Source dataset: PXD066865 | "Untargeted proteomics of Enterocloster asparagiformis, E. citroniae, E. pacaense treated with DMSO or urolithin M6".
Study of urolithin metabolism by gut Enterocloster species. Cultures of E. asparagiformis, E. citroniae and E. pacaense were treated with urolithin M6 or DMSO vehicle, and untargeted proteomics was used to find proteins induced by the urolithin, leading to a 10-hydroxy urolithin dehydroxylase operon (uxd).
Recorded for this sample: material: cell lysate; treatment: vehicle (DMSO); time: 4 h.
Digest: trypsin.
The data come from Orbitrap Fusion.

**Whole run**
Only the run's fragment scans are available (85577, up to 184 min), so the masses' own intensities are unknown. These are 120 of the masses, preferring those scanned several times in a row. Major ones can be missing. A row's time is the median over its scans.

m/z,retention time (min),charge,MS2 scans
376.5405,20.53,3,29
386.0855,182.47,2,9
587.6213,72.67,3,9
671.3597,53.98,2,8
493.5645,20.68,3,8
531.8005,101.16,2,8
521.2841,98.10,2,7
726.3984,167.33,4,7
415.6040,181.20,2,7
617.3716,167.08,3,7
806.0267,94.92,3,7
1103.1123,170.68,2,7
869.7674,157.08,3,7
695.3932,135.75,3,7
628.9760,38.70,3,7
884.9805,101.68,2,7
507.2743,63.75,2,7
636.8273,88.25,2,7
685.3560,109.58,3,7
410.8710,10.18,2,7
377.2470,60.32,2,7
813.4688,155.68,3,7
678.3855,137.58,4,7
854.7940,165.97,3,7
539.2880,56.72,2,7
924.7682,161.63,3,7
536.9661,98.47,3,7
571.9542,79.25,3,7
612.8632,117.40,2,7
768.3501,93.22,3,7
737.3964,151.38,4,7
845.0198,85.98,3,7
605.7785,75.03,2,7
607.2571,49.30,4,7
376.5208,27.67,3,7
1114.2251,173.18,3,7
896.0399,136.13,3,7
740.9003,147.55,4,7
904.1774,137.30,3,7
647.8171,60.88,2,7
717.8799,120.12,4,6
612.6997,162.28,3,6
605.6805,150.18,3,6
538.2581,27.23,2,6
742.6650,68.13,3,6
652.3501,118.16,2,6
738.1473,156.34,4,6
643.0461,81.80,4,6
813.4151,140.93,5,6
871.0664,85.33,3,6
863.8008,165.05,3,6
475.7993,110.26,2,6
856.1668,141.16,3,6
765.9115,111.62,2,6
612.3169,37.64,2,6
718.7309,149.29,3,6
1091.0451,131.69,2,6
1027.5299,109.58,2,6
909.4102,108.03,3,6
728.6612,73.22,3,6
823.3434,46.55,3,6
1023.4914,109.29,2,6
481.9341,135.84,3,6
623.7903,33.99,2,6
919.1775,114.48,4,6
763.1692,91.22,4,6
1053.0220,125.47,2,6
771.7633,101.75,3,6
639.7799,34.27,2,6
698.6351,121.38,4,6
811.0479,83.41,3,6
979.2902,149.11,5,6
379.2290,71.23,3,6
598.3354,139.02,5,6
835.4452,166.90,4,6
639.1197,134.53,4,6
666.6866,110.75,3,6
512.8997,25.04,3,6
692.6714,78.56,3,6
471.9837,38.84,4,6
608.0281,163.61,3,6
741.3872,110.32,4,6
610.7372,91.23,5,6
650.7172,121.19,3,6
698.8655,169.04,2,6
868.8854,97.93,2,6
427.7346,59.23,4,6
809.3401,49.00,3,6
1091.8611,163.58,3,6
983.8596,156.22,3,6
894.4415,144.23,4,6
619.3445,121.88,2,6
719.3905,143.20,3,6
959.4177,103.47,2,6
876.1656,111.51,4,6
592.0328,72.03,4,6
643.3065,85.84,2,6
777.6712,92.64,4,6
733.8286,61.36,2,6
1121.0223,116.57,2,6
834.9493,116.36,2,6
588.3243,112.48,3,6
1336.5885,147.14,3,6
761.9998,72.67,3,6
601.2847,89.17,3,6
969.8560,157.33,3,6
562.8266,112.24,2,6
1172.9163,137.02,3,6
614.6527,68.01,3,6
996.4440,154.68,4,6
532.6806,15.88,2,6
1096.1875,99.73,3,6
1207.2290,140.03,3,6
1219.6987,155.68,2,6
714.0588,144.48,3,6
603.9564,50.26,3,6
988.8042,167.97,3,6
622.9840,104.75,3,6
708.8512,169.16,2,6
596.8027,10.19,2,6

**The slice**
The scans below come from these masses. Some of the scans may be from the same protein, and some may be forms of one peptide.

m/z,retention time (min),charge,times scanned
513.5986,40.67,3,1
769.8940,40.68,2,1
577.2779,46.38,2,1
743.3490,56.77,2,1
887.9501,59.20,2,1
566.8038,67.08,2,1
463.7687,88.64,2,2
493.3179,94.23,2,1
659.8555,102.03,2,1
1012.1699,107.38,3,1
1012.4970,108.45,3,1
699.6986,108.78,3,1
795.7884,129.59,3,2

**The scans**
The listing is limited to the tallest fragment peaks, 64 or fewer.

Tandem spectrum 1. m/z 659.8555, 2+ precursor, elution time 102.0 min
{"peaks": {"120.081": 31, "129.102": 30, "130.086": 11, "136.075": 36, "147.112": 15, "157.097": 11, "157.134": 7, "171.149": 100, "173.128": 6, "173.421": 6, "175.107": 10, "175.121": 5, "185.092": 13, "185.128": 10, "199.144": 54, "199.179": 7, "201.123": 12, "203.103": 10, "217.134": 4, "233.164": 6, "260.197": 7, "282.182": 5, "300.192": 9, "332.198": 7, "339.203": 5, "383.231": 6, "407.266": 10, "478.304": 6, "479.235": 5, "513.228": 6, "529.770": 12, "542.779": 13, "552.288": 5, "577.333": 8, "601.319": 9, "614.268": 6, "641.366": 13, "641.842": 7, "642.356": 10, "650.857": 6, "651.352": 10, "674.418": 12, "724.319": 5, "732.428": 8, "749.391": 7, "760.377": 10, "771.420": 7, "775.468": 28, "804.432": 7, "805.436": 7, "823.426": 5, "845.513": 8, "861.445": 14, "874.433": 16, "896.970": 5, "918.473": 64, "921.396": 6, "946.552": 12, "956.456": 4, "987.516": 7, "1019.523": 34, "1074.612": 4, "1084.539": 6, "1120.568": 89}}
Possible peptides:
  VVTTGGYYAFLK | 0.99
From: Ribosomal protein uS12 methylthiotransferase RimO (rimO, A0ABV1DD21, Enterocloster hominis)
Marked peaks: y1 (147.112), y2 (260.197), y3 (407.266), y4 (478.304), y5 (641.366), y6 (804.432), y7 (861.445), y8 (918.473), y9 (1019.523), y10 (1120.568), b2 (199.144), b3 (300.192), y1-H2O (129.102), y1-NH3 (130.086), y11-H2O(2+) (601.319), b3-H2O (282.182), b4-H2O (383.231), a2 (171.149), prec-H2O(2+) (650.857), internal-VT-CO (173.128), internal-TT-CO (175.107), internal-TT-H2O (185.092), internal-VT (201.123), internal-TT (203.103), internal-AFL (332.198), immonium F (120.081), immonium Y (136.075), y6 iso1 (805.436)

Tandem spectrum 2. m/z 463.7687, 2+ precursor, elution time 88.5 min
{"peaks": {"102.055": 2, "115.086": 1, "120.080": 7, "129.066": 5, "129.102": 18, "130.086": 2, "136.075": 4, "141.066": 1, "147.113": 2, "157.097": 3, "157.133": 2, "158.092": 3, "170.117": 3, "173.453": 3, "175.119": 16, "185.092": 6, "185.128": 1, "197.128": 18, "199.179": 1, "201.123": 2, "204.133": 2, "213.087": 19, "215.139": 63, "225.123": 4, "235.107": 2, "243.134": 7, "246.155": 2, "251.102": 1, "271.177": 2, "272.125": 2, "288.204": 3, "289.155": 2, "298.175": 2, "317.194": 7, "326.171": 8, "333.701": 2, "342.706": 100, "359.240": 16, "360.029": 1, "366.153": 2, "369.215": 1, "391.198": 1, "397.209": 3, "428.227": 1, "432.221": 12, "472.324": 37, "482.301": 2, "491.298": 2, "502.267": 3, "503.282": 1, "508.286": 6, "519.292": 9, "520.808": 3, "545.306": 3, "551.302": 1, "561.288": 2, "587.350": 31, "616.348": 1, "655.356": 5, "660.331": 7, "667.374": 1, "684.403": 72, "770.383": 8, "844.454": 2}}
Possible peptides:
  EIPDIALR | 0.99
From: Ribosomal protein uS12 methylthiotransferase RimO (rimO, A0ABV1DD21, Enterocloster hominis)
Marked peaks: y1 (175.119), y2 (288.204), y3 (359.240), y4 (472.324), y5 (587.350), y6 (684.403), y6(2+) (342.706), b2 (243.134), y1-NH3 (158.092), y2-NH3 (271.177), y6-NH3 (667.374), y6-H2O(2+) (333.701), b2-H2O (225.123), a1 (102.055), a2 (215.139), internal-IA-CO (157.133), internal-PD-CO (185.092), internal-IA (185.128), internal-PD (213.087), internal-IPD (326.171), internal-PDIA (397.209)

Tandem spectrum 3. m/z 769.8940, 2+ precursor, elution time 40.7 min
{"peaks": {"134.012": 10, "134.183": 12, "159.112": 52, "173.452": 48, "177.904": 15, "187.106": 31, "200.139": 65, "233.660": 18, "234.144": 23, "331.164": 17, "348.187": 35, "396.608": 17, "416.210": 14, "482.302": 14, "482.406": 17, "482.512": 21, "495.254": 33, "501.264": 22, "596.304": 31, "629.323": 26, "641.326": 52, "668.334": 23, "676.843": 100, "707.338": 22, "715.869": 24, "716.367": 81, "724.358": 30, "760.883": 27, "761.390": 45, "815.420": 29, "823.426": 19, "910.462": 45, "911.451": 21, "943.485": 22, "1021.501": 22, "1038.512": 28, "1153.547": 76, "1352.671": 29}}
Possible peptides:
  SVAKDQSVQTFNSK | 0.99
From: SufB/sufD domain protein (CLOSTASPAR_04786, C0D689, [Clostridium] asparagiforme)
Marked peaks: y2 (234.144), y3 (348.187), y4 (495.254), y5 (596.304), y6 (724.358), y7 (823.426), y8 (910.462), y9 (1038.512), y10 (1153.547), y11(2+) (641.326), y12 (1352.671), y12(2+) (676.843), b2 (187.106), b5 (501.264), b6 (629.323), b7 (716.367), b8 (815.420), b9 (943.485), y3-NH3 (331.164), y6-NH3 (707.338), y9-NH3 (1021.501), y12-NH3(2+) (668.334), a2 (159.112), prec-H2O(2+) (760.883), prec-NH3(2+) (761.390), internal-AK (200.139), internal-SVQT (416.210)

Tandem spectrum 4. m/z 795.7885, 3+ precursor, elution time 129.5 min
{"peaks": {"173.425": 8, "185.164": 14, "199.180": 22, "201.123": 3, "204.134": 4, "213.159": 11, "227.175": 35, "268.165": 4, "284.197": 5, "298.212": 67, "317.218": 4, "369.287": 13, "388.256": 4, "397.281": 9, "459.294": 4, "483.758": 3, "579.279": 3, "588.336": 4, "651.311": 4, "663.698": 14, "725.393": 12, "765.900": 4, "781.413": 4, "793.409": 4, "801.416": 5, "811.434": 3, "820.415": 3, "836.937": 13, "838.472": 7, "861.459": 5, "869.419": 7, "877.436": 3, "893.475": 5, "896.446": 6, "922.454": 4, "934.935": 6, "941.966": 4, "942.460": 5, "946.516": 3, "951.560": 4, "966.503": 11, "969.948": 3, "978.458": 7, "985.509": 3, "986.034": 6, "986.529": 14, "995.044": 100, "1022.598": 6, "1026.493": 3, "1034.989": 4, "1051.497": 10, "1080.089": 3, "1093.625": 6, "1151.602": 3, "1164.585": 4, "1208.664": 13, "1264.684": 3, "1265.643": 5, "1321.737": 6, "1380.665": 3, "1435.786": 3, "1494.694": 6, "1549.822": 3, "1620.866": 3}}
Possible peptides:
  IIAVPGLTANNIDAALIHEAAIGK | 0.99
From: SufB/sufD domain protein (CLOSTASPAR_04786, C0D689, [Clostridium] asparagiforme)
Marked peaks: y2 (204.134), y3 (317.218), y4 (388.256), y5 (459.294), y6 (588.336), y7 (725.393), y8 (838.472), y9 (951.560), y10 (1022.598), y11 (1093.625), y12 (1208.664), y13 (1321.737), y14 (1435.786), y15 (1549.822), y16 (1620.866), y17(2+) (861.459), y19(2+) (946.516), y20(2+) (995.044), y22(2+) (1080.089), b2 (227.175), b3 (298.212), b4 (397.281), y20-H2O(2+) (986.034), y20-NH3(2+) (986.529), a2 (199.180), a4 (369.287), internal-AVP (268.165), internal-IAV (284.197)

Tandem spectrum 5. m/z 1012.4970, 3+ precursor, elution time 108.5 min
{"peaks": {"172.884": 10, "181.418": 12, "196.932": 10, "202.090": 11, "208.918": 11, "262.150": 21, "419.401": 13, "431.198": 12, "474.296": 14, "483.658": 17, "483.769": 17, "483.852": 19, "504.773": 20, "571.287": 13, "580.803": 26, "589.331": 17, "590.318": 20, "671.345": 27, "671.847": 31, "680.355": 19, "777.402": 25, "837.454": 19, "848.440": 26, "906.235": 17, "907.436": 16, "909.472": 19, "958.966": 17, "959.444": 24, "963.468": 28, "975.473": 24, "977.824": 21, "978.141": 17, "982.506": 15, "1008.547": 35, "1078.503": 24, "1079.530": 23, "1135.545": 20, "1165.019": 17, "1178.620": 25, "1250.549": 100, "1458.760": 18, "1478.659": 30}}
Possible peptides:
  LLTHGTQSAVSTYVVDLN[Deamidated]GDDASTDLVSR | 0.40
  something else | 0.60
From: SufB/sufD domain protein (CLOSTASPAR_04786, C0D689, [Clostridium] asparagiforme), if the peptide is right
Marked peaks: y2 (262.150), y4 (474.296), y5 (589.331), y7 (777.402), y8 (848.440), y9 (963.468), y10 (1078.503), y11 (1135.545), y12 (1250.549), y14 (1478.659), b9 (909.472), b10 (1008.547), b10(2+) (504.773), b13(2+) (680.355), b14 (1458.760), b12-H2O (1178.620), b13-H2O(2+) (671.345), b13-NH3(2+) (671.847)

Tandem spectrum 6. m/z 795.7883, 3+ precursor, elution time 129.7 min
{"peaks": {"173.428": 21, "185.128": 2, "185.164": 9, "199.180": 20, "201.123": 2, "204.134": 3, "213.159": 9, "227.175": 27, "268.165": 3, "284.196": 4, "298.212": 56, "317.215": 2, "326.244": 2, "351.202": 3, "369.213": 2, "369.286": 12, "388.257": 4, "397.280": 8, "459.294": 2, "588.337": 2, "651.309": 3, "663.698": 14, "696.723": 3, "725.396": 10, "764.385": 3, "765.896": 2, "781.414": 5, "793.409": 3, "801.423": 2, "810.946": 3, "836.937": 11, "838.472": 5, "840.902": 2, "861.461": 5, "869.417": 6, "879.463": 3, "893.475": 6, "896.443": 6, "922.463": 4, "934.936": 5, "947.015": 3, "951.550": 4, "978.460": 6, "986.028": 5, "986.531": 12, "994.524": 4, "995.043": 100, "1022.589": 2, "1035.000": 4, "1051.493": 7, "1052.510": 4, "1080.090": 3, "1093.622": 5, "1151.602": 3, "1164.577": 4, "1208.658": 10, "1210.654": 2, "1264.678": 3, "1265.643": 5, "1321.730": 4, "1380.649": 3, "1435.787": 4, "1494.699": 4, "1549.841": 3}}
Same precursor as scan 4 and at about the same time. Shared peaks include scan 4's y11, y12, y13, y14, y15, y17(2+), y20(2+) and y22(2+).
Possible peptides:
  IIAVPGLTANNIDAALIHEAAIGK | 0.99
From: SufB/sufD domain protein (CLOSTASPAR_04786, C0D689, [Clostridium] asparagiforme)
Marked peaks: y2 (204.134), y3 (317.215), y4 (388.257), y5 (459.294), y6 (588.337), y7 (725.396), y8 (838.472), y9 (951.550), y10 (1022.589), y11 (1093.622), y12 (1208.658), y13 (1321.730), y14 (1435.787), y15 (1549.841), y16(2+) (810.946), y17(2+) (861.461), y20(2+) (995.043), y21(3+) (696.723), y22(2+) (1080.090), b2 (227.175), b3 (298.212), b4 (397.280), y20-H2O(2+) (986.028), y20-NH3(2+) (986.531), a2 (199.180), a4 (369.286), internal-IA (185.128), internal-AVP (268.165), internal-IAV (284.196), internal-PGLT (369.213)

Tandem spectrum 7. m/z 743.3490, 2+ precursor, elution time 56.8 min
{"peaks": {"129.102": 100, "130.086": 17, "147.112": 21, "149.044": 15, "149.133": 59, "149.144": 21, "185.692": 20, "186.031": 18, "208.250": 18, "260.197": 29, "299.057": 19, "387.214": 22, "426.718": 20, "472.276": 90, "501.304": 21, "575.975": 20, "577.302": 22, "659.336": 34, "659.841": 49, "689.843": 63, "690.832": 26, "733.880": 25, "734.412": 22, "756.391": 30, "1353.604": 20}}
Possible peptides: unknown

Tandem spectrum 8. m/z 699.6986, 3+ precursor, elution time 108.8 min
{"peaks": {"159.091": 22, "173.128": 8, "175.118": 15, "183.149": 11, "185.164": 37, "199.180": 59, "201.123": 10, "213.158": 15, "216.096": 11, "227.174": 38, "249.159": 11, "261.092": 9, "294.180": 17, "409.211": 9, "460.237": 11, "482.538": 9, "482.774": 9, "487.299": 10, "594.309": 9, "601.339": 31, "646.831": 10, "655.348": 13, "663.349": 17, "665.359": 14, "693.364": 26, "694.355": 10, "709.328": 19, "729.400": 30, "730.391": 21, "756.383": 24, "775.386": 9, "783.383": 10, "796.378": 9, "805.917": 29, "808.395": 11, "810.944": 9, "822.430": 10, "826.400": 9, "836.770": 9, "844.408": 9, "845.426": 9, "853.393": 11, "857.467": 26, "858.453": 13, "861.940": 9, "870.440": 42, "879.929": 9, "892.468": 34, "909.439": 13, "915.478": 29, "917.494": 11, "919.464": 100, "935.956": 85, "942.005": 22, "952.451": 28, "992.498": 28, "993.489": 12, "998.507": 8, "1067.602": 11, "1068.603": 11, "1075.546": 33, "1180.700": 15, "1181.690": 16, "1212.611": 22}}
Possible peptides:
  ILMEVADLHGVPEGAYNIR | 0.99
From: SufB/sufD domain protein (CLOSTASPAR_04786, C0D689, [Clostridium] asparagiforme)
Marked peaks: y1 (175.118), y6 (693.364), y8 (919.464), y8(2+) (460.237), y10 (1075.546), y11 (1212.611), y12(2+) (663.349), y14(2+) (756.383), y15(2+) (805.917), y16(2+) (870.440), y17(2+) (935.956), y18(2+) (992.498), b2 (227.174), a2 (199.180), internal-ME (261.092)

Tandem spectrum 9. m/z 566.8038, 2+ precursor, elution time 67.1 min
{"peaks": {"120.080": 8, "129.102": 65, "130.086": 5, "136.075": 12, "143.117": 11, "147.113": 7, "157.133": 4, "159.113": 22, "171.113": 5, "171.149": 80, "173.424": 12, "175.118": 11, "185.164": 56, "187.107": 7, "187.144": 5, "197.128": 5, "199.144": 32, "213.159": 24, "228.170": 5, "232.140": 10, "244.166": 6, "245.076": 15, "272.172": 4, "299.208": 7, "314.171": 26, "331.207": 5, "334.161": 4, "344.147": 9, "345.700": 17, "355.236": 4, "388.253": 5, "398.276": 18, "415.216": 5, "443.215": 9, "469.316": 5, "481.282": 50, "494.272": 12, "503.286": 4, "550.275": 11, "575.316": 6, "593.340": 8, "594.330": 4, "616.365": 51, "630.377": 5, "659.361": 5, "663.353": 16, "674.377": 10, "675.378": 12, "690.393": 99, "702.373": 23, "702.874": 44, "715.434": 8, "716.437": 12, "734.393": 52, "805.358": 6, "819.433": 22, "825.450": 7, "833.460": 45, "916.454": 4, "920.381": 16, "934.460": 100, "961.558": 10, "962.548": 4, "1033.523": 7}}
Possible peptides:
  VVDEPVYVGR | 0.99
From: Ribosomal protein uS12 methylthiotransferase RimO (rimO, A0ABV1DD21, Enterocloster hominis)
Marked peaks: y1 (175.118), y2 (232.140), y3 (331.207), y4 (494.272), y5 (593.340), y6 (690.393), y6(2+) (345.700), y7 (819.433), y8 (934.460), y9 (1033.523), b2 (199.144), b3 (314.171), b4 (443.215), y8-H2O (916.454), a2 (171.149), a4 (415.216), internal-VDE (344.147), immonium Y (136.075)

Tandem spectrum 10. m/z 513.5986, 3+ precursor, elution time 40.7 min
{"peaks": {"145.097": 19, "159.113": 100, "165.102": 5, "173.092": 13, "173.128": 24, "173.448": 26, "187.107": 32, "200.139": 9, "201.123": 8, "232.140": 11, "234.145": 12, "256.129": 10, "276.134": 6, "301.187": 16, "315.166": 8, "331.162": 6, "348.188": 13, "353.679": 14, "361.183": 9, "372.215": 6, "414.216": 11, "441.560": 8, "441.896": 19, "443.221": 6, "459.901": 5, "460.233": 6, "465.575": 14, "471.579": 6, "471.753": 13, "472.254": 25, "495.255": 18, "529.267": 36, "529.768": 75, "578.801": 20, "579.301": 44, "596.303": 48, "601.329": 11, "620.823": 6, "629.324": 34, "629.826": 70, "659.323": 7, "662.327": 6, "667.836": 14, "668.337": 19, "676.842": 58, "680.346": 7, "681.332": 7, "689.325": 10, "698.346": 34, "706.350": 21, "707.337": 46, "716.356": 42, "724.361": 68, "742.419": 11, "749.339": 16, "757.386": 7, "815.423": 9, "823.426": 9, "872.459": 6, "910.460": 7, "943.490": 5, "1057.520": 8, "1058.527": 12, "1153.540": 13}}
The same neutral mass as scan 3, at another charge and at about the same time. Recurring here: scan 3's y3, y4, y5, y6, y7, y8, y10 and y12(2+).
Possible peptides:
  SVAKDQSVQTFNSK | 0.99
From: SufB/sufD domain protein (CLOSTASPAR_04786, C0D689, [Clostridium] asparagiforme)
Marked peaks: y2 (234.145), y3 (348.188), y4 (495.255), y5 (596.303), y6 (724.361), y7 (823.426), y8 (910.460), y10 (1153.540), y12(2+) (676.842), b2 (187.107), b6 (629.324), b6(2+) (315.166), b7 (716.356), b8 (815.423), b9 (943.490), y3-NH3 (331.162), y6-H2O (706.350), y6-NH3 (707.337), y6-H2O(2+) (353.679), y12-H2O(2+) (667.836), b7-H2O (698.346), a2 (159.113), a6 (601.329), internal-AK (200.139), internal-AKDQ (443.221), y12-H2O(2+) iso1 (668.337)

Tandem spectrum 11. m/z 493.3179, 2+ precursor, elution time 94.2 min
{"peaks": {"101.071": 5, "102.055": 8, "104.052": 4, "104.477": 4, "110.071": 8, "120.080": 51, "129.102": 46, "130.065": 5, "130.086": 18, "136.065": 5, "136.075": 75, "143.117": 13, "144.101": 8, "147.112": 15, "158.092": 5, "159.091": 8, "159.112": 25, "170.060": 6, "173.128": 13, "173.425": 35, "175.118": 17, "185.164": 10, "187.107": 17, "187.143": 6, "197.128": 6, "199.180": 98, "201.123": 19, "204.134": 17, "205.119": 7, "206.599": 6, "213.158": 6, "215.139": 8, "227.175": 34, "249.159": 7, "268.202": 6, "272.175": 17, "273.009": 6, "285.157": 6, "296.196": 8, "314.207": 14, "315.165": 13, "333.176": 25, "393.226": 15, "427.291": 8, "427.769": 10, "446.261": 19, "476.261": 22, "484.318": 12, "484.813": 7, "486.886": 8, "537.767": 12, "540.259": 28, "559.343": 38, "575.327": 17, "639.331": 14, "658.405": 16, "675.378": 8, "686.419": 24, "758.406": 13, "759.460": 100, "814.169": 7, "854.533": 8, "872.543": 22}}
Possible peptides:
  ILTVLIEGK | 0.99
From: Ribosomal protein uS12 methylthiotransferase RimO (rimO, A0ABV1DD21, Enterocloster hominis)
Marked peaks: y1 (147.112), y2 (204.134), y3 (333.176), y4 (446.261), y5 (559.343), y7 (759.460), y8 (872.543), b2 (227.175), b4 (427.291), y1-H2O (129.102), y1-NH3 (130.086), y2-NH3 (187.107), y3-H2O (315.165), y8-H2O (854.533), y8-H2O(2+) (427.769), a2 (199.180), internal-TV-CO (173.128), internal-VL-CO (185.164), internal-LT-CO (187.143), internal-LT-H2O (197.128), internal-TV (201.123), internal-VL (213.158), internal-LT (215.139), internal-LTV-H2O (296.196), internal-LTV (314.207), immonium E (102.055)

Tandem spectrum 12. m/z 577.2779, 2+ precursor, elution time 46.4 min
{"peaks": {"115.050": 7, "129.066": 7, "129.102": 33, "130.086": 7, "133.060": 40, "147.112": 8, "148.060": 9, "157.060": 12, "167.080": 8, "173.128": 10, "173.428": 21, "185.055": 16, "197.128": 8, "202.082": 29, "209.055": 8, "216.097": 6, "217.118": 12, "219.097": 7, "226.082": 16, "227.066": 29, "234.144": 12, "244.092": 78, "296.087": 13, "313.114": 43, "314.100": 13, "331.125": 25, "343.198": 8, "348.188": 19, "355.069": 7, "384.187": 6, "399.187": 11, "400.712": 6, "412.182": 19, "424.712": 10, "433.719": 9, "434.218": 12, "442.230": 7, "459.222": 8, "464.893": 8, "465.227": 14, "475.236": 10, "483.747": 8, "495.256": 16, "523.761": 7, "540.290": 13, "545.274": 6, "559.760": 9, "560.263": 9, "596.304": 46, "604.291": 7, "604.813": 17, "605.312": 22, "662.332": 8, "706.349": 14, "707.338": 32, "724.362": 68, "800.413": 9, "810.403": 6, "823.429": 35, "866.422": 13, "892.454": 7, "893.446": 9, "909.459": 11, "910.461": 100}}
Relative to scan 3, the neutral mass is about 385.23 Da lighter. Recurring here: that scan's y2, y3, y4, y5, y6, y7 and y8. Moved by the same mass: scan 3's b6 to 244.092 (b2 here).
Possible peptides:
  DQSVQTFNSK | 0.99
From: SufB/sufD domain protein (CLOSTASPAR_04786, C0D689, [Clostridium] asparagiforme)
Marked peaks: y1 (147.112), y2 (234.144), y3 (348.188), y4 (495.256), y5 (596.304), y6 (724.362), y7 (823.429), y8 (910.461), b2 (244.092), b3 (331.125), y1-H2O (129.102), y1-NH3 (130.086), y2-NH3 (217.118), y6-H2O (706.349), y6-NH3 (707.338), y8-H2O (892.454), b2-H2O (226.082), b2-NH3 (227.066), b3-H2O (313.114), b3-NH3 (314.100), b4-H2O (412.182), a2 (216.097), internal-NS (202.082)

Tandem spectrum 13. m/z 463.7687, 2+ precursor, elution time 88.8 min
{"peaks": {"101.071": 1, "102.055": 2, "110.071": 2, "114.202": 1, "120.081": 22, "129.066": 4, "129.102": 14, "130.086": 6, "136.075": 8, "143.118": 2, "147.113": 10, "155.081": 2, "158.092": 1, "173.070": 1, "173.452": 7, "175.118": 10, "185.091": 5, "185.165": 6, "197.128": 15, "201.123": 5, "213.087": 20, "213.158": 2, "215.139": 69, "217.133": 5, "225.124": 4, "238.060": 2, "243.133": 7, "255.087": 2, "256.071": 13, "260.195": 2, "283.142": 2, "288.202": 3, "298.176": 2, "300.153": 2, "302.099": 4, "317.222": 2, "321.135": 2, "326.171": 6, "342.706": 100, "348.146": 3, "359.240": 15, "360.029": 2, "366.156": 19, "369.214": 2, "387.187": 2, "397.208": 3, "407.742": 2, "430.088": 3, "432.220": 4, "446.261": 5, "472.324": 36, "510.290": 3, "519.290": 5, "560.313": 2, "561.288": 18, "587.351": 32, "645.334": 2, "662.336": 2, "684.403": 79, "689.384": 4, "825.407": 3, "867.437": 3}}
Same precursor as scan 2 and at about the same time. Shared peaks include that scan's b2, y1, y2, y3, y4, y5, y6 and y6(2+).
Possible peptides:
  EIPDIALR | 0.99
From: Ribosomal protein uS12 methylthiotransferase RimO (rimO, A0ABV1DD21, Enterocloster hominis)
Marked peaks: y1 (175.118), y2 (288.202), y3 (359.240), y4 (472.324), y5 (587.351), y6 (684.403), y6(2+) (342.706), b2 (243.133), y1-NH3 (158.092), b2-H2O (225.124), a1 (102.055), a2 (215.139), internal-PD-CO (185.091), internal-PD (213.087), internal-DIA (300.153), internal-IPD (326.171), internal-PDIA (397.208), internal-PDIAL (510.290)

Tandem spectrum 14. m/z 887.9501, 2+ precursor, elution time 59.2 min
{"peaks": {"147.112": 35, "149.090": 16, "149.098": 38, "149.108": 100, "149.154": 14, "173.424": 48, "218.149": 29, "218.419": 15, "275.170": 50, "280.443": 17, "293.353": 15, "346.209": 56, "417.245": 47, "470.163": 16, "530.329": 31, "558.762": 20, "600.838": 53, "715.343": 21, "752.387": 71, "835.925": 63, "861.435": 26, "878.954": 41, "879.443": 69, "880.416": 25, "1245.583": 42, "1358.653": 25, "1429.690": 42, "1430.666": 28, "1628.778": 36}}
Possible peptides:
  GVDSTDRVTNAELAAGAK | 0.99
From: SufB/sufD domain protein (CLOSTASPAR_04786, C0D689, [Clostridium] asparagiforme)
Marked peaks: y1 (147.112), y2 (218.149), y3 (275.170), y4 (346.209), y5 (417.245), y6 (530.329), y12(2+) (600.838), y15(2+) (752.387), b11(2+) (558.762), b12 (1245.583), b13 (1358.653), b14 (1429.690), b14(2+) (715.343), b17 (1628.778), prec-H2O(2+) (878.954), prec-NH3(2+) (879.443)

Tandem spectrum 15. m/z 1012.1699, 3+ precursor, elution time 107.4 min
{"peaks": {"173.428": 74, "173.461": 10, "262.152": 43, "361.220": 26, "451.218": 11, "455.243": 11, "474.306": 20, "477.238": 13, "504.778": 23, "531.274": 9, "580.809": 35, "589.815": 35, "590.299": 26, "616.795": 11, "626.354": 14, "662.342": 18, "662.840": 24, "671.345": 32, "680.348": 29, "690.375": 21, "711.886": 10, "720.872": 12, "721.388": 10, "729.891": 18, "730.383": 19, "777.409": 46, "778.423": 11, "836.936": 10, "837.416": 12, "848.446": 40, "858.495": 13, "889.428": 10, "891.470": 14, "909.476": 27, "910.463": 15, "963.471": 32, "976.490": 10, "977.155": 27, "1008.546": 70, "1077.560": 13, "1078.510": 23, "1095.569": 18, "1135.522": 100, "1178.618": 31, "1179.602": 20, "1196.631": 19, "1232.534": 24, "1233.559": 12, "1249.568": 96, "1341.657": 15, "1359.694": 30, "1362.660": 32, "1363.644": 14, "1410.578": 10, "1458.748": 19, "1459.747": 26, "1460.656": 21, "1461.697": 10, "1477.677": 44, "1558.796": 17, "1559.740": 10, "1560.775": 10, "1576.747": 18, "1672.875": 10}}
Possible peptides:
  LLTHGTQSAVSTYVVDLNGDDASTDLVSR | 0.99
From: SufB/sufD domain protein (CLOSTASPAR_04786, C0D689, [Clostridium] asparagiforme)
Marked peaks: y2 (262.152), y3 (361.220), y4 (474.306), y6 (690.375), y7 (777.409), y8 (848.446), y9 (963.471), y10 (1078.510), y11 (1135.522), y12 (1249.568), y13 (1362.660), y14 (1477.677), y15 (1576.747), b9 (909.476), b9(2+) (455.243), b10 (1008.546), b10(2+) (504.778), b11 (1095.569), b12 (1196.631), b13 (1359.694), b13(2+) (680.348), b14 (1458.748), b14(2+) (729.891), b16 (1672.875), b16(2+) (836.936), y12-NH3 (1232.534), y14-NH3 (1460.656), y15-NH3 (1559.740), b9-H2O (891.470), b11-H2O (1077.560), b12-H2O (1178.618), b12-NH3 (1179.602), b12-H2O(2+) (589.815), b12-NH3(2+) (590.299), b13-H2O(2+) (671.345), b14-H2O(2+) (720.872), internal-VSTY (451.218), internal-YVVD (477.238), b14 iso1 (1459.747)

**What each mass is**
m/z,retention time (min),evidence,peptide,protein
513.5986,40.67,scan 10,SVAKDQSVQTFNSK,SufB/sufD domain protein (C0D689)
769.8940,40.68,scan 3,SVAKDQSVQTFNSK,SufB/sufD domain protein (C0D689)
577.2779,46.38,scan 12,DQSVQTFNSK,SufB/sufD domain protein (C0D689)
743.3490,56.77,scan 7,unlabelled,-
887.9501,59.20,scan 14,GVDSTDRVTNAELAAGAK,SufB/sufD domain protein (C0D689)
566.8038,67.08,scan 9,VVDEPVYVGR,rimO
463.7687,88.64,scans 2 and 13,EIPDIALR,rimO
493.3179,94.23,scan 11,ILTVLIEGK,rimO
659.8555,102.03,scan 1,VVTTGGYYAFLK,rimO
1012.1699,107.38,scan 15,LLTHGTQSAVSTYVVDLNGDDASTDLVSR,SufB/sufD domain protein (C0D689)
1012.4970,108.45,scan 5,LLTHGTQSAVSTYVVDLN[Deamidated]GDDASTDLVSR (only a guess),"SufB/sufD domain protein (C0D689), if the peptide is right"
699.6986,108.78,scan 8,ILMEVADLHGVPEGAYNIR,SufB/sufD domain protein (C0D689)
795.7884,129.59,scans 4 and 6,IIAVPGLTANNIDAALIHEAAIGK,SufB/sufD domain protein (C0D689)

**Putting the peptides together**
- Scans 1, 2, 9, 11 and 13: 4 peptides of Ribosomal protein uS12 methylthiotransferase RimO (rimO, A0ABV1DD21, Enterocloster hominis). These scans cover residues 144-155, 297-304 and 385-403 of its 451 residues.
- Scans 3, 4, 6, 8, 10, 12, 14 and 15: 6 peptides of SufB/sufD domain protein (CLOSTASPAR_04786, C0D689, [Clostridium] asparagiforme). These scans cover residues 8-26, 164-181, 188-230 and 253-276 of its 305 residues. Scan 5 may belong here too.